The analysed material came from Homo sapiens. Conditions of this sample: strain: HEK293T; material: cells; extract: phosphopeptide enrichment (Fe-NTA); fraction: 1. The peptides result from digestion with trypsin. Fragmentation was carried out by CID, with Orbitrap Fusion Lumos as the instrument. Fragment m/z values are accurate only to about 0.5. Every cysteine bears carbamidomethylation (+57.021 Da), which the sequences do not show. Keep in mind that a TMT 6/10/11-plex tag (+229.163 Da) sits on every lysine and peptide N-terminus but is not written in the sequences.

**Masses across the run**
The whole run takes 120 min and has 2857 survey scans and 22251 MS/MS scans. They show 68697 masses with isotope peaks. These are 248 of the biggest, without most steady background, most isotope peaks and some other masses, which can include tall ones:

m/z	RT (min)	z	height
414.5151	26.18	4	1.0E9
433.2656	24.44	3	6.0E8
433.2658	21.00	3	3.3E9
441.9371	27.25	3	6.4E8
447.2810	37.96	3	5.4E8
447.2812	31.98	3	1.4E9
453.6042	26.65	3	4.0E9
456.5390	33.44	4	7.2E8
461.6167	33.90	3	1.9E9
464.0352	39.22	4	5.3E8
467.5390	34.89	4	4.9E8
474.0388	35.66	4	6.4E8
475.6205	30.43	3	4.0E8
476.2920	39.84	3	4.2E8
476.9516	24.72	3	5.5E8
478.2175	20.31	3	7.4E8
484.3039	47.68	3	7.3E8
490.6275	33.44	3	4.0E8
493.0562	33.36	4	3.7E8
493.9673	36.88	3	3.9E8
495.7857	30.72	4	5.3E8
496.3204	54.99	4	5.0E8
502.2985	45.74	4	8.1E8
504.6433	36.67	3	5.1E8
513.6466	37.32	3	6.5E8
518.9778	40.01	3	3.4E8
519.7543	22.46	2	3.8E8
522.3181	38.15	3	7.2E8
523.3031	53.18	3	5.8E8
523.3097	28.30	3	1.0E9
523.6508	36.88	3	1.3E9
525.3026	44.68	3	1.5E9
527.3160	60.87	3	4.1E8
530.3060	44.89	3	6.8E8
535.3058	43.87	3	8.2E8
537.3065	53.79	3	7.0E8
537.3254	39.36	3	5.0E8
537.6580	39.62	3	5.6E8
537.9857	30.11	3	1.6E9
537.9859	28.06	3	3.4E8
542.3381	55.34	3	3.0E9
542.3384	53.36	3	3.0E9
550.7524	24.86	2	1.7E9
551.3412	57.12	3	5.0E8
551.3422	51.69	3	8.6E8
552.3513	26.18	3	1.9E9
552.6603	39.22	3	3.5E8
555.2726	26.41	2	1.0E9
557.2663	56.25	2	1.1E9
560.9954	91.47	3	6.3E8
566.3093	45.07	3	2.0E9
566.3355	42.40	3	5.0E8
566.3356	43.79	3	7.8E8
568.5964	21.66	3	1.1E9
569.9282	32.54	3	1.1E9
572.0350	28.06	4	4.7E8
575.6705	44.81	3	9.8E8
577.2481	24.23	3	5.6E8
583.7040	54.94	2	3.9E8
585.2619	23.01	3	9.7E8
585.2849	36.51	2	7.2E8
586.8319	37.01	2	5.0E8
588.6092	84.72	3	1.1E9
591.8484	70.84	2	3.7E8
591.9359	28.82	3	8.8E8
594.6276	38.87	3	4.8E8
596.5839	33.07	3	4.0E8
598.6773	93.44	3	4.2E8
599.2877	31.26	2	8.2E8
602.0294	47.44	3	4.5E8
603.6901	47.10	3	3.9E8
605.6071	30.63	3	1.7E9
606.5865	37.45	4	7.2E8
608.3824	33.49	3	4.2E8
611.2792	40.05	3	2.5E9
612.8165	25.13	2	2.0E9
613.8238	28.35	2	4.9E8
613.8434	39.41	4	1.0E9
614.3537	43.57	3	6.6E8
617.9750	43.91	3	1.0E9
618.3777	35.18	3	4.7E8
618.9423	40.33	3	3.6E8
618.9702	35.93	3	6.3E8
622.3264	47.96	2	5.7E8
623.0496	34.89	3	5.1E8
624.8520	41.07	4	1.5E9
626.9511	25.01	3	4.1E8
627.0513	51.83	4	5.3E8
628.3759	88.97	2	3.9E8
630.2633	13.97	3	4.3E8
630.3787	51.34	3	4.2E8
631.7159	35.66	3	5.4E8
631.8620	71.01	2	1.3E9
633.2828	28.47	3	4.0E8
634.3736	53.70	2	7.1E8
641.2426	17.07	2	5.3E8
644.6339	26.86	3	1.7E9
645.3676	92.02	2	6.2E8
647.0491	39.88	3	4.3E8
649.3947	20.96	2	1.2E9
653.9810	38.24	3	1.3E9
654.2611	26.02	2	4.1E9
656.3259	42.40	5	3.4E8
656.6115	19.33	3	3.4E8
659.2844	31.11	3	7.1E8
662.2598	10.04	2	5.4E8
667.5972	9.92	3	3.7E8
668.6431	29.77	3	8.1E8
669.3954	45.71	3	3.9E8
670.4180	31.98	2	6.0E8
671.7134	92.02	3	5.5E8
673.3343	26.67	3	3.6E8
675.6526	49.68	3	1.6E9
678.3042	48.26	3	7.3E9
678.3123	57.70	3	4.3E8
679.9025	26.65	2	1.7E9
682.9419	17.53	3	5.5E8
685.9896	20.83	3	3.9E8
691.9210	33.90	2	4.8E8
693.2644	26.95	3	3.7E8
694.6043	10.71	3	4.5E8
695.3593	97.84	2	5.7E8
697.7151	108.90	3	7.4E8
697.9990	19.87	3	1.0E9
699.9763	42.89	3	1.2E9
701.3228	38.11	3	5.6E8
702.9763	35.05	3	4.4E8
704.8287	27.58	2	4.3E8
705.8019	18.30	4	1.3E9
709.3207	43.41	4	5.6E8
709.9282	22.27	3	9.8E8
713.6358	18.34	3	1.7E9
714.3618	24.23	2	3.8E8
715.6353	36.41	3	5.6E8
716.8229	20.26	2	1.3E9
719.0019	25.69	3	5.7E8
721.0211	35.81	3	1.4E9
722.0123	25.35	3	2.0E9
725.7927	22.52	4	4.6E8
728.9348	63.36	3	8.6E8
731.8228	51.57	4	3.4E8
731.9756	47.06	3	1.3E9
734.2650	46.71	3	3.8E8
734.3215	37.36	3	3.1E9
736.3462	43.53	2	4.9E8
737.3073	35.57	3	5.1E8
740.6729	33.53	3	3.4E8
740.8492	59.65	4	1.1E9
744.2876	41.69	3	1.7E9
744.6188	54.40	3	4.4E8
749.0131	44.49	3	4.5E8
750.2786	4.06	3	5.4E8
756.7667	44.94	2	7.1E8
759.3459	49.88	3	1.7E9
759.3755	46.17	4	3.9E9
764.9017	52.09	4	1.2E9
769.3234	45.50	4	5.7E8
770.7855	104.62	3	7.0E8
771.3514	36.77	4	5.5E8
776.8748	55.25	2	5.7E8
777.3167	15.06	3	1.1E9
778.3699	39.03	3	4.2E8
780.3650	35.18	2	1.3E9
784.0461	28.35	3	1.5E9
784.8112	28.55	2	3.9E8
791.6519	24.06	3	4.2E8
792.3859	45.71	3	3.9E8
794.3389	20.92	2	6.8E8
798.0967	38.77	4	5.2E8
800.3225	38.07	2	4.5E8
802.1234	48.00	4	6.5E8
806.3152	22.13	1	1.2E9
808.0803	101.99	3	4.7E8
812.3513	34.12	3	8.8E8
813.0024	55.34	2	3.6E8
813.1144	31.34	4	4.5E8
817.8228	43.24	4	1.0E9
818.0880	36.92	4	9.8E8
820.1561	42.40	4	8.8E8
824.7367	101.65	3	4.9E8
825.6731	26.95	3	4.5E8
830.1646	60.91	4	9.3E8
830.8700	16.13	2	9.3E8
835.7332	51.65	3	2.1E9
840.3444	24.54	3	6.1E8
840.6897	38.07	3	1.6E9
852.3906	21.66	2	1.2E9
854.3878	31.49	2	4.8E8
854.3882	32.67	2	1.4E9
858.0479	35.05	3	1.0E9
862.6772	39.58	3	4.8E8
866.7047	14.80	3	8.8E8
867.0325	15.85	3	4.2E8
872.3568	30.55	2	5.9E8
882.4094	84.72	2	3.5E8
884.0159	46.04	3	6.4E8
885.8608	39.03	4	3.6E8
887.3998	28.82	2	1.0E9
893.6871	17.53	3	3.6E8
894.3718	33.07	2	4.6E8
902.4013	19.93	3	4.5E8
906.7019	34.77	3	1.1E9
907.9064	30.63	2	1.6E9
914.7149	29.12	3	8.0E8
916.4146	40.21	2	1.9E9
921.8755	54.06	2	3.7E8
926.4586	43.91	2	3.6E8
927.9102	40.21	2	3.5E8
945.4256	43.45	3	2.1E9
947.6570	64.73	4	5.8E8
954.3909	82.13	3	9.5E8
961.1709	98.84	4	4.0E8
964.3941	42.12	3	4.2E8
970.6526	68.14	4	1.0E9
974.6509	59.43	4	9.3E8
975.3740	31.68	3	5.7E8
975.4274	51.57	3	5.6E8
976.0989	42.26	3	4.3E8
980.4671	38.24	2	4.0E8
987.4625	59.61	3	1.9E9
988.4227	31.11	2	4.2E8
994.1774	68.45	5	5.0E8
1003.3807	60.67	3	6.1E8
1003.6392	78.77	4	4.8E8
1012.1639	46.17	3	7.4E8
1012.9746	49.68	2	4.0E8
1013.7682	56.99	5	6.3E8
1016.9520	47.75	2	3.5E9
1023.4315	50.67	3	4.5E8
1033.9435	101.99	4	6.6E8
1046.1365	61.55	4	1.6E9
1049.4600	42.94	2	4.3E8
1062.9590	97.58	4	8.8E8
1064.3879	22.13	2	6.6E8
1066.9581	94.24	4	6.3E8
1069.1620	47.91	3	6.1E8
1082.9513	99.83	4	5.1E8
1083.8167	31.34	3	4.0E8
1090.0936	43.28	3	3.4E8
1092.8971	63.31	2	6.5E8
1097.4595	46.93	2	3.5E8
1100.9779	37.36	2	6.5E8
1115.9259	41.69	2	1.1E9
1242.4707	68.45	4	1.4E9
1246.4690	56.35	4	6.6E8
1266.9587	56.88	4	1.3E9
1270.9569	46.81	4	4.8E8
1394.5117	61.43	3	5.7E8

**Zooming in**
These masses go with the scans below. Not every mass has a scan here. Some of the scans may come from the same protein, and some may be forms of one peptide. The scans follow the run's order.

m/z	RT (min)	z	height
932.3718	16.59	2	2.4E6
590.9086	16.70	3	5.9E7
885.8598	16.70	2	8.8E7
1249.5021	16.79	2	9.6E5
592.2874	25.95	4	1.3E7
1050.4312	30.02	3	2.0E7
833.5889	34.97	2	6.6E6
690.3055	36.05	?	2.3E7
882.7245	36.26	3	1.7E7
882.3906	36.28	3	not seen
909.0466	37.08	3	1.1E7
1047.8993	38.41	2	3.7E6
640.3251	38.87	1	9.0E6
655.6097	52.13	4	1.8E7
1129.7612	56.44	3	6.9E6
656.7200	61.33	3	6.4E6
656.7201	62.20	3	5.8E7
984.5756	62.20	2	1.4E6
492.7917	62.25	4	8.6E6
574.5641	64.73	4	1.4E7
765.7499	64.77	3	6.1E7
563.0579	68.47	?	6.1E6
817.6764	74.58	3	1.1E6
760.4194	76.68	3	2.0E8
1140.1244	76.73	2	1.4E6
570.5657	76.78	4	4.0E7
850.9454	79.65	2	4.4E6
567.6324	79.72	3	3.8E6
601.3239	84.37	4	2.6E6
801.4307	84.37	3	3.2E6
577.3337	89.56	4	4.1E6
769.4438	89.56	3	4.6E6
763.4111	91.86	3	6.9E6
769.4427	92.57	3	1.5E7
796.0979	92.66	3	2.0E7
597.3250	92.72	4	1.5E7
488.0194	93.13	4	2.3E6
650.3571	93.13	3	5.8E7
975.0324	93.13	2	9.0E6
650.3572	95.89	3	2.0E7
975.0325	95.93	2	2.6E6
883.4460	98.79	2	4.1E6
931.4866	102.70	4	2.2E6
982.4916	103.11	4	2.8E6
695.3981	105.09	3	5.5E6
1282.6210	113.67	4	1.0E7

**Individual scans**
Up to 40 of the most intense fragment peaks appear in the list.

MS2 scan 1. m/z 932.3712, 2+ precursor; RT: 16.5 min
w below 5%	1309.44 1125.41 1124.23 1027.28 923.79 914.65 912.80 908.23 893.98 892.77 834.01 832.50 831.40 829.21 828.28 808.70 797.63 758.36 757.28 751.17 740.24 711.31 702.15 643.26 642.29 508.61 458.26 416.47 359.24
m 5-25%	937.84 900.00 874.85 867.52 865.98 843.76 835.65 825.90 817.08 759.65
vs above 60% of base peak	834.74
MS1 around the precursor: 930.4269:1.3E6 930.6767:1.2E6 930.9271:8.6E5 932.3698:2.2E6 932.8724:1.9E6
Peak identities: 643.26 -> y6; 757.28 -> y8; 828.28 -> y9; 1124.23 -> y11; 458.26 -> b2; 642.29 -> b4-H3PO4; 758.36 -> y8 M+1
Call: EVS[+79.9663]DS[+79.9663]EAGGGPQGER
Posterior probability: 90%
Source protein: HIRA-interacting protein 3 (HIRIP3, Q9BW71)

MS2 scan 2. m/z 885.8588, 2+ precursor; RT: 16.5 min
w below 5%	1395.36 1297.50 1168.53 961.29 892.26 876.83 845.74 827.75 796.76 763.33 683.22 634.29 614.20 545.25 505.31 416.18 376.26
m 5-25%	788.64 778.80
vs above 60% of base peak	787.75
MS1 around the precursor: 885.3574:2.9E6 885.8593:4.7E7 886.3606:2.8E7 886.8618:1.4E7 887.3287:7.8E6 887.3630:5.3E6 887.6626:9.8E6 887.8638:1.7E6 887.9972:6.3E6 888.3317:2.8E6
Peak identities: 376.26 -> y1; 505.31 -> y2; 634.29 -> y3; 763.33 -> y4; 416.18 -> b2; 545.25 -> b3; 1395.36 -> b9; 614.20 -> b4-H3PO4; 1297.50 -> b9-H3PO4
Call: GEES[+79.9663]S[+79.9663]EEEEK
Posterior probability: 90%
Source protein: HIRA-interacting protein 3 (HIRIP3, Q9BW71)

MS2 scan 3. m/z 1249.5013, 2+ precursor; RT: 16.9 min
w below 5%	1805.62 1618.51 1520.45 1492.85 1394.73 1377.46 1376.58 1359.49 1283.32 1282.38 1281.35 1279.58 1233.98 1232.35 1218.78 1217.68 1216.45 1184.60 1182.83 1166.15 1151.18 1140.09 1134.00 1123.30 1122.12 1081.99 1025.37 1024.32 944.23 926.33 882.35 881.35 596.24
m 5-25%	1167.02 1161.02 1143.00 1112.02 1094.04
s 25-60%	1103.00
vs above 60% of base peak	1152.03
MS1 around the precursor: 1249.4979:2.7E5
Peak identities: 596.24 -> y5; 881.35 -> y7; 1024.32 -> b8-H3PO4; 1094.04 -> a8; 882.35 -> y7 M+1; 1025.37 -> b8-H3PO4 M+1
Call: EAAS[+79.9663]S[+79.9663]GDDS[+79.9663]GRDREPPVQR
Posterior probability: 50%
Source protein: HIRA-interacting protein 3 (HIRIP3, Q9BW71), if the peptide is right

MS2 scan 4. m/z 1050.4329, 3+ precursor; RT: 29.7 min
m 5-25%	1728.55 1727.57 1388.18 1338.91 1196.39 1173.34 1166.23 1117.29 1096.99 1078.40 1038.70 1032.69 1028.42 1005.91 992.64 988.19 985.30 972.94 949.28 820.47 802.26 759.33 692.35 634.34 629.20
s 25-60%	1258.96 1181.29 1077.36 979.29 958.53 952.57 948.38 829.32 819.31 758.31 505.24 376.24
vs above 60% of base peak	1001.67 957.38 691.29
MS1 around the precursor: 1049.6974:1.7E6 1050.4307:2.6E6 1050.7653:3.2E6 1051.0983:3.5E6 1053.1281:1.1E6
Peak identities: 376.24 -> y1; 505.24 -> y2; 634.34 -> y3; 691.29 -> y4; 819.31 -> y5; 948.38 -> y6; 1077.36 -> y7; 1096.99 -> y16++; 1196.39 -> y18++; 629.20 -> b4; 758.31 -> b5; 829.32 -> b6; 957.38 -> b7; 1173.34 -> b9; 1166.23 -> b18++; 1258.96 -> b20++; 802.26 -> y5-NH3; 1117.29 -> b18-H3PO4++; 1181.29 -> b19-H3PO4++; 1338.91 -> b22-H3PO4++; 692.35 -> y4 M+1; 759.33 -> b5 M+1; 820.47 -> y5 M+1; 949.28 -> y6 M+1; 958.53 -> b7 M+1; 1078.40 -> y7 M+1
Call: AQEAEAQSEDDDEDT[+79.9663]EEEQGEEK
Posterior probability: 60%
Competing matches: AQEAEAQS[+79.9663]EDDDEDTEEEQGEEK (confidence 40%)
Source protein: Nucleolar MIF4G domain-containing protein 1 (NOM1, Q5C9Z4)

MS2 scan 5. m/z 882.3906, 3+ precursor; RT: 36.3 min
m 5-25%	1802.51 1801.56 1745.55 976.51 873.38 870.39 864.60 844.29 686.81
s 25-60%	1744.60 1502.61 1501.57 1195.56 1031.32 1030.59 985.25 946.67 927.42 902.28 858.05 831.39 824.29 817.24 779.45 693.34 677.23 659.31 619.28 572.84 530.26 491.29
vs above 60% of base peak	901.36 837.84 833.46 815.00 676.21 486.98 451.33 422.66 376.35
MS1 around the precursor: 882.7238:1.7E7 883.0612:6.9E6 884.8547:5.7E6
Peak identities: 376.35 -> y1; 491.29 -> y2; 619.28 -> y3; 676.21 -> y4; 844.29 -> y6; 422.66 -> y6++; 451.33 -> y7++; 486.98 -> y8++; 572.84 -> y10++; 864.60 -> y15++; 530.26 -> b3; 659.31 -> b4; 831.39 -> b6; 686.81 -> b11++; 1501.57 -> b12; 1744.60 -> b15; 1801.56 -> b16; 824.29 -> b15-H3PO4++; 976.51 -> b18-H2O++; 677.23 -> y4 M+1; 1502.61 -> b12 M+1; 1745.55 -> b15 M+1; 1802.51 -> b16 M+1
Call: NSVEGDSTS[+79.9663]DAEGDAGPAGQDK
Posterior probability: 40%
Competing matches: NSVEGDS[+79.9663]TSDAEGDAGPAGQDK (confidence 35%); NSVEGDST[+79.9663]SDAEGDAGPAGQDK (confidence 20%)
Source protein: Isoform 2 of TRAF3-interacting protein 1 (TRAF3IP1, Q8TDR0-2)

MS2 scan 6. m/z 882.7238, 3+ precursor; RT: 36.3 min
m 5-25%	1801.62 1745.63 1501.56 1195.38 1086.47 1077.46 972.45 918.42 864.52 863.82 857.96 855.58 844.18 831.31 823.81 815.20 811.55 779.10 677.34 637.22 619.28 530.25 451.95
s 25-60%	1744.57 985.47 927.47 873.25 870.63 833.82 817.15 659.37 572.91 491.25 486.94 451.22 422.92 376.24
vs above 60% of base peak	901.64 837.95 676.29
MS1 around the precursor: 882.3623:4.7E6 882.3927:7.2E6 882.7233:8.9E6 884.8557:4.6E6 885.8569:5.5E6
Peak identities: 376.24 -> y1; 491.25 -> y2; 619.28 -> y3; 676.29 -> y4; 422.92 -> y6++; 451.22 -> y7++; 972.45 -> y8; 486.94 -> y8++; 572.91 -> y10++; 637.22 -> y11++; 864.52 -> y15++; 530.25 -> b3; 659.37 -> b4; 831.31 -> b6; 918.42 -> b7; 1501.56 -> b12; 1744.57 -> b15; 873.25 -> b15++; 1801.62 -> b16; 901.64 -> b16++; 985.47 -> b18++; 815.20 -> y15-H3PO4++; 823.81 -> b15-H3PO4++; 863.82 -> b15-H2O++; 1086.47 -> b21-H3PO4++; 677.34 -> y4 M+1; 1745.63 -> b15 M+1
Call: NSVEGDSTS[+79.9663]DAEGDAGPAGQDK via the M+1 peak
Posterior probability: 75%
Competing matches: NSVEGDST[+79.9663]SDAEGDAGPAGQDK via the M+1 peak (confidence 20%); NSVEGDS[+79.9663]TSDAEGDAGPAGQDK via the M+1 peak (confidence 5%)
Source protein: Isoform 2 of TRAF3-interacting protein 1 (TRAF3IP1, Q8TDR0-2)

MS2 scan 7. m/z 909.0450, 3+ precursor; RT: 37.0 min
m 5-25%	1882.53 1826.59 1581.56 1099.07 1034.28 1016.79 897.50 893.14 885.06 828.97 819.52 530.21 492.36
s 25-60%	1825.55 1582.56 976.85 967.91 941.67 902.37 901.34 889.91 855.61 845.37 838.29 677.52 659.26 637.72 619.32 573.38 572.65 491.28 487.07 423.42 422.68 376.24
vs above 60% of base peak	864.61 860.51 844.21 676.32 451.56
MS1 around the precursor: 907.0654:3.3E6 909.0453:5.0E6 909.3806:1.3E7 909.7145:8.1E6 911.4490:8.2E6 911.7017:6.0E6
Peak identities: 376.24 -> y1; 491.28 -> y2; 619.32 -> y3; 676.32 -> y4; 844.21 -> y6; 422.68 -> y6++; 901.34 -> y7; 572.65 -> y10++; 637.72 -> y11++; 864.61 -> y15++; 1034.28 -> y18++; 530.21 -> b3; 659.26 -> b4; 1581.56 -> b12; 819.52 -> b13++; 941.67 -> b16++; 1099.07 -> y20-H3PO4++; 976.85 -> b18-H3PO4++; 1016.79 -> b18-H2O++ or b18-NH3++; 492.36 -> y2 M+1; 845.37 -> y6 M+1; 902.37 -> y7 M+1
Call: NSVEGDS[+79.9663]TS[+79.9663]DAEGDAGPAGQDK
Posterior probability: 40%
Competing matches: NSVEGDS[+79.9663]T[+79.9663]SDAEGDAGPAGQDK (confidence 20%); NSVEGDST[+79.9663]S[+79.9663]DAEGDAGPAGQDK (confidence 15%); NS[+79.9663]VEGDS[+79.9663]TSDAEGDAGPAGQDK (confidence 5%)
Source protein: Isoform 2 of TRAF3-interacting protein 1 (TRAF3IP1, Q8TDR0-2)

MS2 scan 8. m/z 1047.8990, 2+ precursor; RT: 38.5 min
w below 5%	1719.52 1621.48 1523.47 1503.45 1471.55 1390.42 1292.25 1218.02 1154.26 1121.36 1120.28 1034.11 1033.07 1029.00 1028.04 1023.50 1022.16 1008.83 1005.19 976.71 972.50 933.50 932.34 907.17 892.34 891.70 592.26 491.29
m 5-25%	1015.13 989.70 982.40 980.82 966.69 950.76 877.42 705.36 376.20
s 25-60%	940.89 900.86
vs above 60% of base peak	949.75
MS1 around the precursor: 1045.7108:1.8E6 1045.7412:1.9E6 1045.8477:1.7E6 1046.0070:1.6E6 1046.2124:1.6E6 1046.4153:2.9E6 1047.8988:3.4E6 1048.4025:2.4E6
Peak identities: 376.20 -> y1; 491.29 -> y2; 592.26 -> y3; 705.36 -> y4; 877.42 -> y6; 1390.42 -> b9; 1503.45 -> b10; 1719.52 -> b12; 1471.55 -> y11-H3PO4; 1005.19 -> b6-H3PO4; 1120.28 -> b7-H3PO4; 1292.25 -> b9-H3PO4; 1621.48 -> b12-H3PO4; 1121.36 -> b7-H3PO4 M+1
Call: S[+79.9663]ENS[+79.9663]S[+79.9663]EDGDITDK
Posterior probability: 85%
Source protein: Nucleolar MIF4G domain-containing protein 1 (NOM1, Q5C9Z4)

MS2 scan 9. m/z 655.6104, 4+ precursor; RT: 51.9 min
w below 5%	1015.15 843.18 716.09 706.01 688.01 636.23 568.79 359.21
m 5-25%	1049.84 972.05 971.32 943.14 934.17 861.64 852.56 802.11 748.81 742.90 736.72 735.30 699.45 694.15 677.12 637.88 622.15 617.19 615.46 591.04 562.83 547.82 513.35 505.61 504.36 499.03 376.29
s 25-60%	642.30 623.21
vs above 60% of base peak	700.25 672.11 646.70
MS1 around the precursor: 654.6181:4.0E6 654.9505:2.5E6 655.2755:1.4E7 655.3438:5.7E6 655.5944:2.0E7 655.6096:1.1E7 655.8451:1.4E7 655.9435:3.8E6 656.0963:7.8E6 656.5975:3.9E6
Peak identities: none made
Call: unknown

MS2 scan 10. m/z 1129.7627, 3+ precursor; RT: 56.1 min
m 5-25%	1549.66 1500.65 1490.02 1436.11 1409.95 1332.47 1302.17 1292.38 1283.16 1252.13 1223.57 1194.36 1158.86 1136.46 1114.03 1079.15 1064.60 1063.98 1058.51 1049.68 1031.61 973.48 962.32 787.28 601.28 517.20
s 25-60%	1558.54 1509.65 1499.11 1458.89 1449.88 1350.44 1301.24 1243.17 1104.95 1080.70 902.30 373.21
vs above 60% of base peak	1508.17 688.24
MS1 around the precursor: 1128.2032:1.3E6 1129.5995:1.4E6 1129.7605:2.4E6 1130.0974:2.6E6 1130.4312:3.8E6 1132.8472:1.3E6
Peak identities: 373.21 -> y3; 601.28 -> y5; 688.24 -> y6; 787.28 -> y7; 902.30 -> y8; 973.48 -> y9; 1332.47 -> y12; 1436.11 -> y26++; 517.20 -> b3; 962.32 -> b8; 1049.68 -> b9; 1136.46 -> b10; 1223.57 -> b11; 1243.17 -> b21++; 1301.24 -> b22++; 1350.44 -> b23++; 1508.17 -> b26++; 1158.86 -> b20-H3PO4++; 1194.36 -> b21-H3PO4++; 1252.13 -> b22-H3PO4++; 1409.95 -> b25-H3PO4++; 1499.11 -> b26-H2O++; 1509.65 -> b27-H3PO4++; 1549.66 -> b27-H2O++; 1458.89 -> b25++ or b26-H3PO4++; 1558.54 -> b27++ or b28-H3PO4++
Call: VTSPSSSSSSSS[+79.9663]S[+79.9663]DSES[+79.9663]DDEADVSEVTPR
Posterior probability: 15%
Competing matches: VTSPSSSSSSSSS[+79.9663]DS[+79.9663]ES[+79.9663]DDEADVSEVTPR (confidence 15%); VTSPSSSSSSSS[+79.9663]S[+79.9663]DS[+79.9663]ESDDEADVSEVTPR (confidence 15%); VTSPSSSSSSSS[+79.9663]SDS[+79.9663]ES[+79.9663]DDEADVSEVTPR (confidence 10%)
Source protein: Isoform 2 of NADH dehydrogenase [ubiquinone] flavoprotein 3, mitochondrial (NDUFV3, P56181-2), if the peptide is right

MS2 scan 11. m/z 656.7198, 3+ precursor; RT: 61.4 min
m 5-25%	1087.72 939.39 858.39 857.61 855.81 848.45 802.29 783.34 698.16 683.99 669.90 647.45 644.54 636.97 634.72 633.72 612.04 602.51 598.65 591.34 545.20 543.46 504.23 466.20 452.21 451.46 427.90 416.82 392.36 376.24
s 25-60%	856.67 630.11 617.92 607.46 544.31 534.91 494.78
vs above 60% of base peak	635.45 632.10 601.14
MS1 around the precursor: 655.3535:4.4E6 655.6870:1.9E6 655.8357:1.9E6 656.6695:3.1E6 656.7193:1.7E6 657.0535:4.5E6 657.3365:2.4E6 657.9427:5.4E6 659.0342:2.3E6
Peak identities: 376.24 -> y1; 504.23 -> y2; 416.82 -> b4++; 494.78 -> b6++; 1087.72 -> b7; 544.31 -> b7++; 783.34 -> y5-H3PO4; 392.36 -> y5-H3PO4++; 635.45 -> b9-H3PO4++; 683.99 -> b10-H3PO4++; 601.14 -> b8++ or y3
Call: KASSVGVLS[+79.9663]PQK
Posterior probability: 99%
Source protein: HMG domain-containing protein 4 (HMGXB4, Q9UGU5)

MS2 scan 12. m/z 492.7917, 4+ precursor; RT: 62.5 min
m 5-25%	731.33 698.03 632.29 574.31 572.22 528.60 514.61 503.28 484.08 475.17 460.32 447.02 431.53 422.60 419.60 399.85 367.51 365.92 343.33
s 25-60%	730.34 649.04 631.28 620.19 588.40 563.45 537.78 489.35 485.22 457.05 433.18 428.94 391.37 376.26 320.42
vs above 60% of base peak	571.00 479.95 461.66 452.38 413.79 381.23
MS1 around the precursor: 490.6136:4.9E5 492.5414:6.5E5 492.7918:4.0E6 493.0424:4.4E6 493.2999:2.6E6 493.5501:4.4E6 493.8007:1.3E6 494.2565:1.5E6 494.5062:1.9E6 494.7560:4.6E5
Peak identities: 376.26 -> y1; 479.95 -> y4++; 563.45 -> y5++; 620.19 -> y6++; 698.03 -> y8++; 475.17 -> b3; 574.31 -> b4; 631.28 -> b5; 730.34 -> b6; 365.92 -> b6++; 457.05 -> b8-H3PO4++ or b3-H2O; 632.29 -> b5 M+1; 731.33 -> b6 M+1
Call: ASSVGVLS[+79.9663]PQKK
Posterior probability: 99%
Source protein: HMG domain-containing protein 4 (HMGXB4, Q9UGU5)

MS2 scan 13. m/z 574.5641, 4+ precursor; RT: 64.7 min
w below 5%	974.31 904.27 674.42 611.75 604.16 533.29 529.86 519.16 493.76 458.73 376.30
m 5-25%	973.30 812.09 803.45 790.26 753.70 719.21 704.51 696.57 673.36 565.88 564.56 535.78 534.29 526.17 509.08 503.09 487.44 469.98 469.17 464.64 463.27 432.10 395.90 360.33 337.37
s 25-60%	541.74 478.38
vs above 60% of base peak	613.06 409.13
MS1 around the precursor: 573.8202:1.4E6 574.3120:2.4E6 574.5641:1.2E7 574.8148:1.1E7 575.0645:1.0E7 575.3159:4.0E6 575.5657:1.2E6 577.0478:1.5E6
Peak identities: 376.30 -> y1; 463.27 -> y2; 673.36 -> y4; 337.37 -> y4++; 613.06 -> y7++; 409.13 -> y7+++; 696.57 -> y8++; 753.70 -> y9++; 533.29 -> b3; 604.16 -> b4; 719.21 -> b5; 790.26 -> b6; 904.27 -> b7; 812.09 -> b11++; 704.51 -> y9-H3PO4++; 973.30 -> b8-H3PO4; 487.44 -> b8-H3PO4++; 535.78 -> b9-H3PO4++; 564.56 -> y6++ or y11+++; 674.42 -> y4 M+1; 974.31 -> b8-H3PO4 M+1
Call: VGM[+15.9949]ADANS[+79.9663]PPKPLSK
Posterior probability: 99%
Source protein: DNA (cytosine-5)-methyltransferase 1 (DNMT1, P26358)

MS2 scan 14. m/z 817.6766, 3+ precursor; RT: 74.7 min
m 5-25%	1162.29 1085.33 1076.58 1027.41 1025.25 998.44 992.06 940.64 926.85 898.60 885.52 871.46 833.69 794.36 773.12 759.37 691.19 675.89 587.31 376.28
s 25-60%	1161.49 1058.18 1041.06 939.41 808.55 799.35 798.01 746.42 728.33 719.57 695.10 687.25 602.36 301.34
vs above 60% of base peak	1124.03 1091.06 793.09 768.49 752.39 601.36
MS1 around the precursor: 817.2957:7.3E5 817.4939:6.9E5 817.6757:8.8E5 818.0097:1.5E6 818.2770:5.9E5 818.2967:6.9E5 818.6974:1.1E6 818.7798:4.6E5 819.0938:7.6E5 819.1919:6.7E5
Peak identities: 728.33 -> y6; 898.60 -> y8; 885.52 -> b6; 998.44 -> b7; 691.19 -> b10++; 926.85 -> b15++; 1041.06 -> b17++; 1076.58 -> b18++; 687.25 -> y7-H3PO4; 768.49 -> b12-H2O++; 992.06 -> b17-H3PO4++; 1027.41 -> b18-H3PO4++
Call: NLQDGQIS[+79.9663]DTGDLGEDIAS[+79.9663]N
Posterior probability: 55%
Competing matches: NLQDGQISDT[+79.9663]GDLGEDIAS[+79.9663]N (confidence 30%)
Source protein: Kinesin-like protein KIF21A (KIF21A, Q7Z4S6)

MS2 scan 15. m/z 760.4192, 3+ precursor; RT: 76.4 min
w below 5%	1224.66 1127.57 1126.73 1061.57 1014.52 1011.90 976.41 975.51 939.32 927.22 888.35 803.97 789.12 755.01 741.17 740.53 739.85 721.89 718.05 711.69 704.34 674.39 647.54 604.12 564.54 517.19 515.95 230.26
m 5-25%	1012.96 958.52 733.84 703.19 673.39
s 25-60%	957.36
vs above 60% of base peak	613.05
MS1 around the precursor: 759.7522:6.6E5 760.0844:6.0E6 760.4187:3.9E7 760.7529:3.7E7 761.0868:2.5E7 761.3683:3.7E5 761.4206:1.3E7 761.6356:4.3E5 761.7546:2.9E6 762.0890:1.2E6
Compared with scan 13, this peptide measures about 15.99 Da lighter. The peaks in common include scan 13's y4 and y7++. Shifted by that mass: that scan's b5 to 703.19, b7 to 888.35.
Peak identities: 673.39 -> y4; 515.95 -> y5++; 1224.66 -> y7; 613.05 -> y7++; 789.12 -> y10++; 703.19 -> b5; 888.35 -> b7; 647.54 -> y8-H3PO4++; 739.85 -> y10-H3PO4++; 927.22 -> y14-H3PO4++; 957.36 -> b8-H3PO4; 755.01 -> b11-H3PO4++; 674.39 -> y4 M+1; 958.52 -> b8-H3PO4 M+1
Call: VGMADANS[+79.9663]PPKPLSK
Posterior probability: 99%
Source protein: DNA (cytosine-5)-methyltransferase 1 (DNMT1, P26358)

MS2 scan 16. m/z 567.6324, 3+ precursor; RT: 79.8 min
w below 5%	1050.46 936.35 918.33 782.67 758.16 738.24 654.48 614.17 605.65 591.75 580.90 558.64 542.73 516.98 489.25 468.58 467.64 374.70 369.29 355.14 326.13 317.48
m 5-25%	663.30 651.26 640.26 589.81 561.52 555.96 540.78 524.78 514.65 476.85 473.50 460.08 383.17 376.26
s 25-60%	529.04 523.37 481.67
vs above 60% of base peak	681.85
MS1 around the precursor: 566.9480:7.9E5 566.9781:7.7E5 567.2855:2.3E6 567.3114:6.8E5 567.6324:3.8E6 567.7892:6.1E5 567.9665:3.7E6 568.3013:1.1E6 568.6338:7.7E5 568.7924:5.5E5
Peak identities: 376.26 -> y1; 523.37 -> y2; 651.26 -> y3; 383.17 -> y4++; 738.24 -> b4; 936.35 -> b6; 1050.46 -> b7; 589.81 -> b8++; 663.30 -> b9++; 640.26 -> b4-H3PO4; 369.29 -> b5-H3PO4++; 918.33 -> b6-H2O; 476.85 -> b7-H3PO4++; 540.78 -> b8-H3PO4++; 529.04 -> a3
Call: VMPT[+79.9663]PTNQFK
Posterior probability: 98%
Source protein: G2 and S phase-expressed protein 1 (GTSE1, Q9NYZ3)

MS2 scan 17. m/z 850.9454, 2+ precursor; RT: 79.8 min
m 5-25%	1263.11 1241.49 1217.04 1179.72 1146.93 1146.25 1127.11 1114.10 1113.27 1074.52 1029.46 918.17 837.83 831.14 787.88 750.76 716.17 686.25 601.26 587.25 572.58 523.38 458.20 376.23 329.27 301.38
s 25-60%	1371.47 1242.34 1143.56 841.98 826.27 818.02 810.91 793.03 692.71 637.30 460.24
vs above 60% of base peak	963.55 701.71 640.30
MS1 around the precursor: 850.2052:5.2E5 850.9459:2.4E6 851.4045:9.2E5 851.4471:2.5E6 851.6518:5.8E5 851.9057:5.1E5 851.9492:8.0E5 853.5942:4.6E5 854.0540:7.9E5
Peak identities: 376.23 -> y1; 523.38 -> y2; 963.55 -> y6; 1241.49 -> y8; 329.27 -> b1; 460.24 -> b2; 1143.56 -> y8-H3PO4; 640.30 -> b4-H3PO4; 301.38 -> a1; 572.58 -> y8-H3PO4++ or y7++; 841.98 -> prec-H2O++
Call: VMPT[+79.9663]PTNQFK
Posterior probability: 98%
Source protein: G2 and S phase-expressed protein 1 (GTSE1, Q9NYZ3)

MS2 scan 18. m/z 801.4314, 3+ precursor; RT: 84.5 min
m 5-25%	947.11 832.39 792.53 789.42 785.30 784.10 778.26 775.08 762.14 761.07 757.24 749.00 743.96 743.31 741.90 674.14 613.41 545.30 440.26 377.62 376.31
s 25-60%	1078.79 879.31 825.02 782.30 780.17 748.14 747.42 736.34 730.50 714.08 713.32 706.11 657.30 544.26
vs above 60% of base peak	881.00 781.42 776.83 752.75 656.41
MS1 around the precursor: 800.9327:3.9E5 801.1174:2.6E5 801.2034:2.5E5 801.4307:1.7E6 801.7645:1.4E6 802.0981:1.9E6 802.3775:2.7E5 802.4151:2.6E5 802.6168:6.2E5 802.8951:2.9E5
Peak identities: 376.31 -> y1; 544.26 -> y3; 879.31 -> y6; 440.26 -> y6++; 776.83 -> y12++; 825.02 -> y13++; 706.11 -> b8++; 613.41 -> y4-H3PO4; 781.42 -> y6-H3PO4; 656.41 -> b2-H3PO4; 736.34 -> b2-H2O; 713.32 -> b9-H3PO4++; 881.00 -> b12-H3PO4++; 377.62 -> b2++ or b3-H3PO4++; 762.14 -> b10-H3PO4++ or b9++; 545.30 -> y3 M+1; 657.30 -> b2-H3PO4 M+1
Call: KS[+79.9663]PPTTM[+15.9949]LLPAS[+79.9663]PAK
Posterior probability: 90%
Competing matches: KSPPTT[+79.9663]M[+15.9949]LLPAS[+79.9663]PAK (confidence 5%)
Source protein: HMG domain-containing protein 4 (HMGXB4, Q9UGU5)

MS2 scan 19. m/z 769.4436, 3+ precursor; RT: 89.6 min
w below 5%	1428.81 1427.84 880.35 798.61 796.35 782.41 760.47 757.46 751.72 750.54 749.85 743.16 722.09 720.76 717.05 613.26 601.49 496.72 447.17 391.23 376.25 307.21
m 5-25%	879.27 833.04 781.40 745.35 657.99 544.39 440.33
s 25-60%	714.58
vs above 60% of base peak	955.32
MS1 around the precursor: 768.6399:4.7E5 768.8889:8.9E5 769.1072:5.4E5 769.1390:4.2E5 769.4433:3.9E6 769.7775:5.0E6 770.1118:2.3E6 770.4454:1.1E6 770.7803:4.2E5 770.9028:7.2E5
Relative to scan 18, this peptide measures about 95.96 Da lighter. Recurring here: that scan's y1, y3 and y6++. Moved by the same mass, divided by the ion's charge: scan 18's b8++ to 657.99.
Peak identities: 376.25 -> y1; 544.39 -> y3; 782.41 -> y5; 440.33 -> y6++; 601.49 -> b7++; 657.99 -> b8++; 1427.84 -> b9; 714.58 -> b9++; 307.21 -> y4-H3PO4++; 781.40 -> y6-H3PO4; 833.04 -> b12-H3PO4++; 1428.81 -> b9 M+1
Call: KSPPTTMLLPAS[+79.9663]PAK
Posterior probability: 99%
Source protein: HMG domain-containing protein 4 (HMGXB4, Q9UGU5)

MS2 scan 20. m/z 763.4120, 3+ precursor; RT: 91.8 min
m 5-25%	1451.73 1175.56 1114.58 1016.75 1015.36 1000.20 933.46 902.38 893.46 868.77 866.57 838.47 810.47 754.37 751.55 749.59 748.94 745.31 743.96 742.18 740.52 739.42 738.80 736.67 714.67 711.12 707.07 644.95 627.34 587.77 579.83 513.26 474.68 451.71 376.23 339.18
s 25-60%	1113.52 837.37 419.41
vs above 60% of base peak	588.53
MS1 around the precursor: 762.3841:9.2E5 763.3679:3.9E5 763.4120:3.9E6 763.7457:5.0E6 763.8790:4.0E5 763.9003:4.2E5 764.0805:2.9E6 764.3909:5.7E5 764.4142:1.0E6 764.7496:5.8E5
Peak identities: 376.23 -> y1; 513.26 -> y2; 627.34 -> y4; 740.52 -> y5; 837.37 -> y6; 419.41 -> y6++; 1175.56 -> y9; 588.53 -> y9++; 644.95 -> y10++; 1113.52 -> b8; 1451.73 -> b11; 902.38 -> b7-H3PO4; 451.71 -> b7-H3PO4++; 579.83 -> y9-NH3++ or y9-H2O++; 838.47 -> y6 M+1; 1114.58 -> b8 M+1
Call: QGSYS[+79.9663]PALPLQPLGGHK
Posterior probability: 60%
Competing matches: QGS[+79.9663]YSPALPLQPLGGHK (confidence 30%)
Source protein: Uncharacterized protein C15orf39 (C15orf39, Q6ZRI6)

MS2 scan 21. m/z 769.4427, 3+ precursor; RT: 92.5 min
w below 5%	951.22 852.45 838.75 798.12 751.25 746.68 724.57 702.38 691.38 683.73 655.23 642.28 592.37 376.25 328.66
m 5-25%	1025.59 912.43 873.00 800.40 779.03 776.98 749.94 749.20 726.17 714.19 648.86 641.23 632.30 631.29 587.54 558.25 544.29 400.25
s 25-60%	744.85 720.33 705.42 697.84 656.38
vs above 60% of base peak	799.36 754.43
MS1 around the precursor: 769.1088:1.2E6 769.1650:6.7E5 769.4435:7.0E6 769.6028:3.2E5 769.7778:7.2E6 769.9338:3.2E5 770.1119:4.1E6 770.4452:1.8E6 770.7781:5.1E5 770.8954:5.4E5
Against scan 18, the neutral mass is about 95.97 Da lighter. Recurring here: that scan's y1 and y3. Moved by the same mass, divided by the ion's charge: that scan's y13++ to 776.98.
Peak identities: 376.25 -> y1; 544.29 -> y3; 631.29 -> y4; 702.38 -> y5; 799.36 -> y6; 400.25 -> y6++; 912.43 -> y7; 1025.59 -> y8; 776.98 -> y13++; 587.54 -> b1; 641.23 -> b7++; 697.84 -> b8++; 656.38 -> b2-H3PO4; 328.66 -> b2-H3PO4++; 592.37 -> b7-H3PO4++; 648.86 -> b8-H3PO4++; 705.42 -> b9-H3PO4++; 873.00 -> b12-H2O++; 754.43 -> b2 or b9++; 800.40 -> y6 M+1
Call: KS[+79.9663]PPTTMLLPASPAK
Posterior probability: 55%
Competing matches: KSPPT[+79.9663]TMLLPASPAK (confidence 20%); KSPPTT[+79.9663]MLLPASPAK (confidence 20%)
Source protein: HMG domain-containing protein 4 (HMGXB4, Q9UGU5)

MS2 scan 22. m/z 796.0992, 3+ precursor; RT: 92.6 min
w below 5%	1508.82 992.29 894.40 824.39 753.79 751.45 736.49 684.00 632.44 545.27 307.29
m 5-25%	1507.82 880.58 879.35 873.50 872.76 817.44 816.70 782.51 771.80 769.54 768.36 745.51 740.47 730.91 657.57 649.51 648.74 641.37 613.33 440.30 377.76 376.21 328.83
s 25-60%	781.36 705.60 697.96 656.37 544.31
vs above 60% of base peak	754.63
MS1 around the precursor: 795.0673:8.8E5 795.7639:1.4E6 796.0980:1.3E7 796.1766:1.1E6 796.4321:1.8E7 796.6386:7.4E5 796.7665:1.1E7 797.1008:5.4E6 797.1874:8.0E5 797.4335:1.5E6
Relative to scan 19, the neutral mass is about 79.97 Da heavier. Shared peaks include that scan's y1, y3 and y6++. Shifted by that mass, divided by the ion's charge: scan 19's b7++ to 641.37, b8++ to 697.96, b9 to 1507.82, b9++ to 754.63.
Peak identities: 376.21 -> y1; 544.31 -> y3; 879.35 -> y6; 440.30 -> y6++; 768.36 -> y12++; 816.70 -> y13++; 641.37 -> b7++; 697.96 -> b8++; 1507.82 -> b9; 754.63 -> b9++; 613.33 -> y4-H3PO4; 307.29 -> y4-H3PO4++; 781.36 -> y6-H3PO4; 894.40 -> y7-H3PO4; 656.37 -> b2-H3PO4; 736.49 -> b2-H2O; 328.83 -> b2-H3PO4++; 632.44 -> b7-H2O++; 648.74 -> b8-H3PO4++; 705.60 -> b9-H3PO4++; 745.51 -> b9-H2O++; 872.76 -> b12-H3PO4++; 545.27 -> y3 M+1; 657.57 -> b2-H3PO4 M+1; 1508.82 -> b9 M+1
Call: KS[+79.9663]PPTTMLLPAS[+79.9663]PAK
Posterior probability: 85%
Competing matches: KSPPTT[+79.9663]MLLPAS[+79.9663]PAK (confidence 5%); KSPPT[+79.9663]TMLLPAS[+79.9663]PAK (confidence 5%)
Source protein: HMG domain-containing protein 4 (HMGXB4, Q9UGU5)

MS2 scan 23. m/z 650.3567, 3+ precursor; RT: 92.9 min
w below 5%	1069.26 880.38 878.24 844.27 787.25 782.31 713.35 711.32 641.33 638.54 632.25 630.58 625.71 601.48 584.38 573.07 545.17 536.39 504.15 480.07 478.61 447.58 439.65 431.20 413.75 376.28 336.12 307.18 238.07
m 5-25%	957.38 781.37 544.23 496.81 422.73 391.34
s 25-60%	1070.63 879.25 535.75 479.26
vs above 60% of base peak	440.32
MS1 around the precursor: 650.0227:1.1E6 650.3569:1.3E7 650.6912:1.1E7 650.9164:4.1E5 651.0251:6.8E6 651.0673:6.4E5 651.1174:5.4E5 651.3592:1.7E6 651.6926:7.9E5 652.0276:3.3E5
Against scan 19, this peptide measures about 357.26 Da lighter. The peaks in common include scan 19's y1, y3 and y6++. Shifted by that mass, divided by the ion's charge: scan 19's b7++ to 422.73 (b6++ here), b8++ to 479.26 (b7++ here), b9 to 1070.63 (b8 here), b9++ to 535.75 (b8++ here).
Peak identities: 376.28 -> y1; 544.23 -> y3; 711.32 -> y4; 879.25 -> y6; 440.32 -> y6++; 496.81 -> y7++; 713.35 -> b5; 844.27 -> b6; 422.73 -> b6++; 957.38 -> b7; 479.26 -> b7++; 1070.63 -> b8; 535.75 -> b8++; 307.18 -> y4-H3PO4++; 781.37 -> y6-H3PO4; 391.34 -> y6-H3PO4++; 545.17 -> y3 M+1; 880.38 -> y6 M+1
Call: SPPTTMLLPAS[+79.9663]PAK
Posterior probability: 99%
Source protein: HMG domain-containing protein 4 (HMGXB4, Q9UGU5)

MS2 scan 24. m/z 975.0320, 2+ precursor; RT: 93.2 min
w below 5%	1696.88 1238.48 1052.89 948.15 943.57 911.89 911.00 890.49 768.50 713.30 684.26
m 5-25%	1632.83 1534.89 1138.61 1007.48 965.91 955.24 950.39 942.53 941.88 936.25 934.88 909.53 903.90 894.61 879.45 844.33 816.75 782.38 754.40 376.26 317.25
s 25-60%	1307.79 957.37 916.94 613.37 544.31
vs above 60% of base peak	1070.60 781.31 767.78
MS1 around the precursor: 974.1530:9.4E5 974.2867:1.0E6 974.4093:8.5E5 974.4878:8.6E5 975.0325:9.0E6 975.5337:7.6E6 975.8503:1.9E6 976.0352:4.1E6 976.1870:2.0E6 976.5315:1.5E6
Same neutral mass as scan 23, at another charge and at about the same time. Shared peaks include that scan's b5, b6, b7, b8, y1, y3 and y6.
Peak identities: 376.26 -> y1; 544.31 -> y3; 782.38 -> y5; 879.45 -> y6; 1632.83 -> y13; 816.75 -> y13++; 317.25 -> b1; 713.30 -> b5; 844.33 -> b6; 957.37 -> b7; 1070.60 -> b8; 613.37 -> y4-H3PO4; 684.26 -> y5-H3PO4; 781.31 -> y6-H3PO4; 894.61 -> y7-H3PO4; 1007.48 -> y8-H3PO4; 1138.61 -> y9-H3PO4; 1534.89 -> y13-H3PO4; 1307.79 -> b11-H3PO4; 965.91 -> prec-H2O++
Call: SPPTTMLLPAS[+79.9663]PAK
Posterior probability: 99%
Source protein: HMG domain-containing protein 4 (HMGXB4, Q9UGU5)

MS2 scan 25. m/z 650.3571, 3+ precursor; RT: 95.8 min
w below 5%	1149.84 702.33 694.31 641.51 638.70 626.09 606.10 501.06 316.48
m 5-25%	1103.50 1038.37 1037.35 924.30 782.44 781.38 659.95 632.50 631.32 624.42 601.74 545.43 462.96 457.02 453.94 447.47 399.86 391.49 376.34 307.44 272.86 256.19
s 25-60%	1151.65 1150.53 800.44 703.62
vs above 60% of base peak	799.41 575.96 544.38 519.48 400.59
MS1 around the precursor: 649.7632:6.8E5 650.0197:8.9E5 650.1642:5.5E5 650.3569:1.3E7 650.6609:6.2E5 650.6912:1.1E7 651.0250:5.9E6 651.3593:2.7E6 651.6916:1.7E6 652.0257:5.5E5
Peak identities: 376.34 -> y1; 544.38 -> y3; 272.86 -> y3++; 631.32 -> y4; 702.33 -> y5; 799.41 -> y6; 457.02 -> y7++; 924.30 -> b6; 1037.35 -> b7; 519.48 -> b7++; 1150.53 -> b8; 575.96 -> b8++; 624.42 -> b9++; 659.95 -> b10++; 703.62 -> b11++; 781.38 -> y6-H2O; 694.31 -> b11-H2O++; 545.43 -> y3 M+1; 632.50 -> y4 M+1; 800.44 -> y6 M+1; 1038.37 -> b7 M+1; 1151.65 -> b8 M+1
Call: S[+79.9663]PPTTMLLPASPAK
Posterior probability: 65%
Competing matches: SPPT[+79.9663]TMLLPASPAK (confidence 20%); SPPTT[+79.9663]MLLPASPAK (confidence 15%)
Source protein: HMG domain-containing protein 4 (HMGXB4, Q9UGU5)

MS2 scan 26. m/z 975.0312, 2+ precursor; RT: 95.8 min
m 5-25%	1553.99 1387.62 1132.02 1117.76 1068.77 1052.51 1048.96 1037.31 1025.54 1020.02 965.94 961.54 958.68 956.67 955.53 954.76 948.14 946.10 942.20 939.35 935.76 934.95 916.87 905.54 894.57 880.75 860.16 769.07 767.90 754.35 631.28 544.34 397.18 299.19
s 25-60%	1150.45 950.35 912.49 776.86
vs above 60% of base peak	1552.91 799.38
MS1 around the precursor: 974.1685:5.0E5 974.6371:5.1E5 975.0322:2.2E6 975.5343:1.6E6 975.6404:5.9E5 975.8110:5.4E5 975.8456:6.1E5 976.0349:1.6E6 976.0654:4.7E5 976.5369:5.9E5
Peak identities: 544.34 -> y3; 631.28 -> y4; 799.38 -> y6; 912.49 -> y7; 1025.54 -> y8; 1552.91 -> y13; 776.86 -> y13++; 397.18 -> b1; 1037.31 -> b7; 1150.45 -> b8; 894.57 -> y7-H2O; 767.90 -> y13-H2O++; 939.35 -> b7-H3PO4; 1052.51 -> b8-H3PO4; 1387.62 -> b11-H2O; 965.94 -> prec-H2O++; 1553.99 -> y13 M+1
Call: S[+79.9663]PPTTMLLPASPAK
Posterior probability: 90%
Source protein: HMG domain-containing protein 4 (HMGXB4, Q9UGU5)

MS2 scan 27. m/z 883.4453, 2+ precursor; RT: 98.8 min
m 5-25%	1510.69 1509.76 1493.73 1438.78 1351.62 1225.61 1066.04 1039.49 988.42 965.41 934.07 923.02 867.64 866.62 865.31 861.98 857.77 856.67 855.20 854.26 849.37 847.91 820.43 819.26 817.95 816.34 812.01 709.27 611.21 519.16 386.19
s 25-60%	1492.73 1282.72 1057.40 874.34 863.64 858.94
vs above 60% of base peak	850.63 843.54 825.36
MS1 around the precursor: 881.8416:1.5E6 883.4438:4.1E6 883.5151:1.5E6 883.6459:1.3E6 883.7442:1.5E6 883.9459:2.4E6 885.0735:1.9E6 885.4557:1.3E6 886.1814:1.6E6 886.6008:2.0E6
Peak identities: 519.16 -> y4; 1057.40 -> y9; 1225.61 -> y11; 1282.72 -> y12; 709.27 -> b5; 1039.49 -> y9-H2O; 1351.62 -> y13-H3PO4; 386.19 -> b2-H3PO4; 611.21 -> b5-H3PO4; 874.34 -> prec-H2O++
Call: SS[+79.9663]GPAPQSLLSAWR
Posterior probability: 70%
Competing matches: S[+79.9663]SGPAPQSLLSAWR (confidence 25%)
Source protein: G2 and S phase-expressed protein 1 (GTSE1, Q9NYZ3)

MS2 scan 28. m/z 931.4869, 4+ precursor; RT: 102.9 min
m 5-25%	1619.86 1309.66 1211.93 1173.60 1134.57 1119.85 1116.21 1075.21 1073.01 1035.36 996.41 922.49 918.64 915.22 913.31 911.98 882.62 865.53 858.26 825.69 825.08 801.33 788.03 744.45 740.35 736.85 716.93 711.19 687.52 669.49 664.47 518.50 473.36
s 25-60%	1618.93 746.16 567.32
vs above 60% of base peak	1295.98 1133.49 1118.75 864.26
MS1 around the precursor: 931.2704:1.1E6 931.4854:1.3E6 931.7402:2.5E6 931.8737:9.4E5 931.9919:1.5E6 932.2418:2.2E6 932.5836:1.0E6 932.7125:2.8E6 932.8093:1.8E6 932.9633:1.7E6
Peak identities: 473.36 -> y2; 865.53 -> y5; 922.49 -> y6; 1133.49 -> y8; 567.32 -> y8++; 744.45 -> y12++; 788.03 -> y13++; 669.49 -> b10++; 911.98 -> b15++; 996.41 -> b17++; 1075.21 -> b19++; 1118.75 -> b20++; 1295.98 -> b24++; 518.50 -> y8-H3PO4++; 1134.57 -> y8 M+1
Call: LMSLLTSPHQPPPPPPASASPSAVPNGPQS[+79.9663]PK
Posterior probability: 90%
Source protein: Formin-binding protein 1 (FNBP1, Q96RU3)

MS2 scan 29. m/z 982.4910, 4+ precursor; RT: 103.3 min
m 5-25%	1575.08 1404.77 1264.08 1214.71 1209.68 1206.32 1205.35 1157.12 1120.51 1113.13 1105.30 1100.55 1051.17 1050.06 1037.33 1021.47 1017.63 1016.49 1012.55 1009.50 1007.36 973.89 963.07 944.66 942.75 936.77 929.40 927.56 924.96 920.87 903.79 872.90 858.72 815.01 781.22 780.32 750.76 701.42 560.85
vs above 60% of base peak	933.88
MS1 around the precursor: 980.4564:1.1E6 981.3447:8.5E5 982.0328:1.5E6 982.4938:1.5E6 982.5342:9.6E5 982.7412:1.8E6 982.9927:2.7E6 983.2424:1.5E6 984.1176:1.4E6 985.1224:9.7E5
Peak identities: 936.77 -> y26+++; 1050.06 -> y29+++; 780.32 -> b5; 1120.51 -> b8; 560.85 -> b8++; 701.42 -> b11++; 815.01 -> b13++; 858.72 -> b14++; 927.56 -> y7-H2O; 1209.68 -> y10-H3PO4; 1021.47 -> b18-H2O++; 1100.55 -> b20-H2O++
Call: AQHTLPQDPAIVQSSLGSASASPFQPHVPYS[+79.9663]PFR
Posterior probability: 75%
Competing matches: AQHTLPQDPAIVQSSLGSASAS[+79.9663]PFQPHVPYSPFR (confidence 5%)
Source protein: Protein LSM14 homolog B (LSM14B, Q9BX40), if the peptide is right

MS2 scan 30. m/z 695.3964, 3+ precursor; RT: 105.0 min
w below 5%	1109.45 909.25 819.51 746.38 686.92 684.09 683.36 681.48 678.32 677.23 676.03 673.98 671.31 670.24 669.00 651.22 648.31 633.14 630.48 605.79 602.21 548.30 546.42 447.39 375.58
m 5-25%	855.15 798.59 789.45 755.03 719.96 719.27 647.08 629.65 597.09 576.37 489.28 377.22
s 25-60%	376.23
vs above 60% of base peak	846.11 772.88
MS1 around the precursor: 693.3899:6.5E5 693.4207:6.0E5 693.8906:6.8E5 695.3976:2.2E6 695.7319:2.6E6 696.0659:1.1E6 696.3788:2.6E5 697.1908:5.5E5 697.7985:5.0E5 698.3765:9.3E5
Peak identities: 376.23 -> y1; 489.28 -> y2; 576.37 -> y3; 647.08 -> y4; 746.38 -> y5; 909.25 -> b6; 1109.45 -> b8; 605.79 -> b9++; 719.27 -> b11++; 755.03 -> b12++; 798.59 -> b13++; 855.15 -> b14++; 546.42 -> b8-H2O++; 789.45 -> b13-H2O++; 846.11 -> b14-H2O++; 377.22 -> y1 M+1
Call: LTGS[+79.9663]QLSITQVASIK
Posterior probability: 40%
Competing matches: LTGSQLS[+79.9663]ITQVASIK (confidence 30%); LT[+79.9663]GSQLSITQVASIK (confidence 15%); LTGSQLSIT[+79.9663]QVASIK (confidence 5%)
Source protein: Ras GTPase-activating protein nGAP (RASAL2, Q9UJF2)

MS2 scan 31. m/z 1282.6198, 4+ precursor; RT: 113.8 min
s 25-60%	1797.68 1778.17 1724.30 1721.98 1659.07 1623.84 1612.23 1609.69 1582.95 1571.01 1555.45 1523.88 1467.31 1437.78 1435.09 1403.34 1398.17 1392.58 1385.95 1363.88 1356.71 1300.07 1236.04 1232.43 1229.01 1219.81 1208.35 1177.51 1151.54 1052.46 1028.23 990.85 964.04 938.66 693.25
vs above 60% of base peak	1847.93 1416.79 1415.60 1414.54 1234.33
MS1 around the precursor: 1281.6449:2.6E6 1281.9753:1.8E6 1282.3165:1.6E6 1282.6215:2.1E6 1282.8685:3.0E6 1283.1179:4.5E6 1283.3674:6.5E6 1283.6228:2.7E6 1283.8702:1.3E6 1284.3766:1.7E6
Peak identities: 693.25 -> y4; 1151.54 -> y8; 1659.07 -> b25++; 1797.68 -> b27++ or b28-H3PO4++
Call: TASIKPEVALLDTQDM[+15.9949]ENMS[+79.9663]DDDGWEFVNLGDQQSFGIK
Posterior probability: 20%
Competing matches: TASIKPEVALLDTQDMENM[+15.9949]S[+79.9663]DDDGWEFVNLGDQQSFGIK (confidence 15%); TASIKPEVALLDTQDMENM[+15.9949]SDDDGWEFVNLGDQQS[+79.9663]FGIK (confidence 10%); TASIKPEVALLDT[+79.9663]QDMENM[+15.9949]SDDDGWEFVNLGDQQSFGIK (confidence 5%)
Source protein: Importin-5 (IPO5, O00410), if the peptide is right

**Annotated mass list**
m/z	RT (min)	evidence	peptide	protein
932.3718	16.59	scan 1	EVS[+79.9663]DS[+79.9663]EAGGGPQGER	HIRIP3
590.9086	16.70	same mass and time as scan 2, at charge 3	GEES[+79.9663]S[+79.9663]EEEEK	HIRIP3
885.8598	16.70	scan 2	GEES[+79.9663]S[+79.9663]EEEEK	HIRIP3
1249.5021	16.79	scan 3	EAAS[+79.9663]S[+79.9663]GDDS[+79.9663]GRDREPPVQR (uncertain)	HIRIP3, if the peptide is right
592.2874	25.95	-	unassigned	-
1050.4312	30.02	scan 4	AQEAEAQSEDDDEDT[+79.9663]EEEQGEEK (site uncertain)	NOM1
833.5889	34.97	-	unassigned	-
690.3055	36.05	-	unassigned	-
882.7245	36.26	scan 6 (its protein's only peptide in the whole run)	NSVEGDSTS[+79.9663]DAEGDAGPAGQDK via the M+1 peak (site uncertain)	TRAF3IP1 (rests on one peptide)
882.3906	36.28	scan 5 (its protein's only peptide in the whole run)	NSVEGDSTS[+79.9663]DAEGDAGPAGQDK (site uncertain)	TRAF3IP1 (rests on one peptide)
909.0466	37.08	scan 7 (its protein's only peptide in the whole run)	NSVEGDS[+79.9663]TS[+79.9663]DAEGDAGPAGQDK (site uncertain)	TRAF3IP1 (rests on one peptide)
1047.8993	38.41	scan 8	S[+79.9663]ENS[+79.9663]S[+79.9663]EDGDITDK	NOM1
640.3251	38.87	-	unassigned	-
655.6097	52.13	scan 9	unassigned	-
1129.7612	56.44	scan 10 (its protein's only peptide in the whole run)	VTSPSSSSSSSS[+79.9663]S[+79.9663]DSES[+79.9663]DDEADVSEVTPR (only a guess)	NDUFV3, if the peptide is right (rests on one peptide)
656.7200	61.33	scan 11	KASSVGVLS[+79.9663]PQK	HMGXB4
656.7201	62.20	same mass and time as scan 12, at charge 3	ASSVGVLS[+79.9663]PQKK	HMGXB4
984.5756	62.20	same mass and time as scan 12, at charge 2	ASSVGVLS[+79.9663]PQKK	HMGXB4
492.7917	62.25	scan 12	ASSVGVLS[+79.9663]PQKK	HMGXB4
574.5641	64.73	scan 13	VGM[+15.9949]ADANS[+79.9663]PPKPLSK	DNMT1
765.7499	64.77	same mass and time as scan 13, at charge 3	VGM[+15.9949]ADANS[+79.9663]PPKPLSK	DNMT1
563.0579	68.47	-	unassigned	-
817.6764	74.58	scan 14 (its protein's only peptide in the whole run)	NLQDGQIS[+79.9663]DTGDLGEDIAS[+79.9663]N (site uncertain)	KIF21A (rests on one peptide)
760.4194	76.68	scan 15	VGMADANS[+79.9663]PPKPLSK	DNMT1
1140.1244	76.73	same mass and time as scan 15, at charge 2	VGMADANS[+79.9663]PPKPLSK	DNMT1
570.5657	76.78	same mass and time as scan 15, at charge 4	VGMADANS[+79.9663]PPKPLSK	DNMT1
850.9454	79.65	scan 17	VMPT[+79.9663]PTNQFK	GTSE1
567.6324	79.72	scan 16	VMPT[+79.9663]PTNQFK	GTSE1
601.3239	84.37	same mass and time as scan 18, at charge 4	KS[+79.9663]PPTTM[+15.9949]LLPAS[+79.9663]PAK (site uncertain)	HMGXB4
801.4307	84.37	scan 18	KS[+79.9663]PPTTM[+15.9949]LLPAS[+79.9663]PAK (site uncertain)	HMGXB4
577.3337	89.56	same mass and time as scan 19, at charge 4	KSPPTTMLLPAS[+79.9663]PAK	HMGXB4
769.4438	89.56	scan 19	KSPPTTMLLPAS[+79.9663]PAK	HMGXB4
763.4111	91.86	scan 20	QGSYS[+79.9663]PALPLQPLGGHK (site uncertain)	C15orf39
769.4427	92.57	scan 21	KS[+79.9663]PPTTMLLPASPAK (site uncertain)	HMGXB4
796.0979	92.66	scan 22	KS[+79.9663]PPTTMLLPAS[+79.9663]PAK (site uncertain)	HMGXB4
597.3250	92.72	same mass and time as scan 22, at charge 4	KS[+79.9663]PPTTMLLPAS[+79.9663]PAK (site uncertain)	HMGXB4
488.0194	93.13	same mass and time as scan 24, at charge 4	SPPTTMLLPAS[+79.9663]PAK	HMGXB4
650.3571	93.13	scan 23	SPPTTMLLPAS[+79.9663]PAK	HMGXB4
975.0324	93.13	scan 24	SPPTTMLLPAS[+79.9663]PAK	HMGXB4
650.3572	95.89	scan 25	S[+79.9663]PPTTMLLPASPAK (site uncertain)	HMGXB4
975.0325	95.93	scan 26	S[+79.9663]PPTTMLLPASPAK	HMGXB4
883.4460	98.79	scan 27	SS[+79.9663]GPAPQSLLSAWR (site uncertain)	GTSE1
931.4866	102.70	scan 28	LMSLLTSPHQPPPPPPASASPSAVPNGPQS[+79.9663]PK	FNBP1
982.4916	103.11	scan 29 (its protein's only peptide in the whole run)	AQHTLPQDPAIVQSSLGSASASPFQPHVPYS[+79.9663]PFR (uncertain)	LSM14B, if the peptide is right (rests on one peptide)
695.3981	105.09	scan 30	LTGS[+79.9663]QLSITQVASIK (site uncertain)	RASAL2
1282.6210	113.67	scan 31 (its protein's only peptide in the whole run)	TASIKPEVALLDTQDM[+15.9949]ENMS[+79.9663]DDDGWEFVNLGDQQSFGIK (only a guess)	IPO5, if the peptide is right (rests on one peptide)

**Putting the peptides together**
- Scans 1 and 2: 2 peptides of HIRA-interacting protein 3 (HIRIP3, Q9BW71). These scans cover residues 156-165 and 368-382 of its 556 residues. Scan 3 may belong here too.
- Scans 4 and 8: 2 peptides of Nucleolar MIF4G domain-containing protein 1 (NOM1, Q5C9Z4). These scans cover residues 273-295 and 317-329 of its 860 residues.
- Scans 11, 12, 18, 19, 21, 22, 23, 24, 25 and 26: 4 peptides of HMG domain-containing protein 4 (HMGXB4, Q9UGU5). These scans cover residues 489-515 of its 601 residues.
- Scans 16, 17 and 27: 2 peptides of G2 and S phase-expressed protein 1 (GTSE1, Q9NYZ3). These scans cover residues 462-471 and 513-526 of its 739 residues.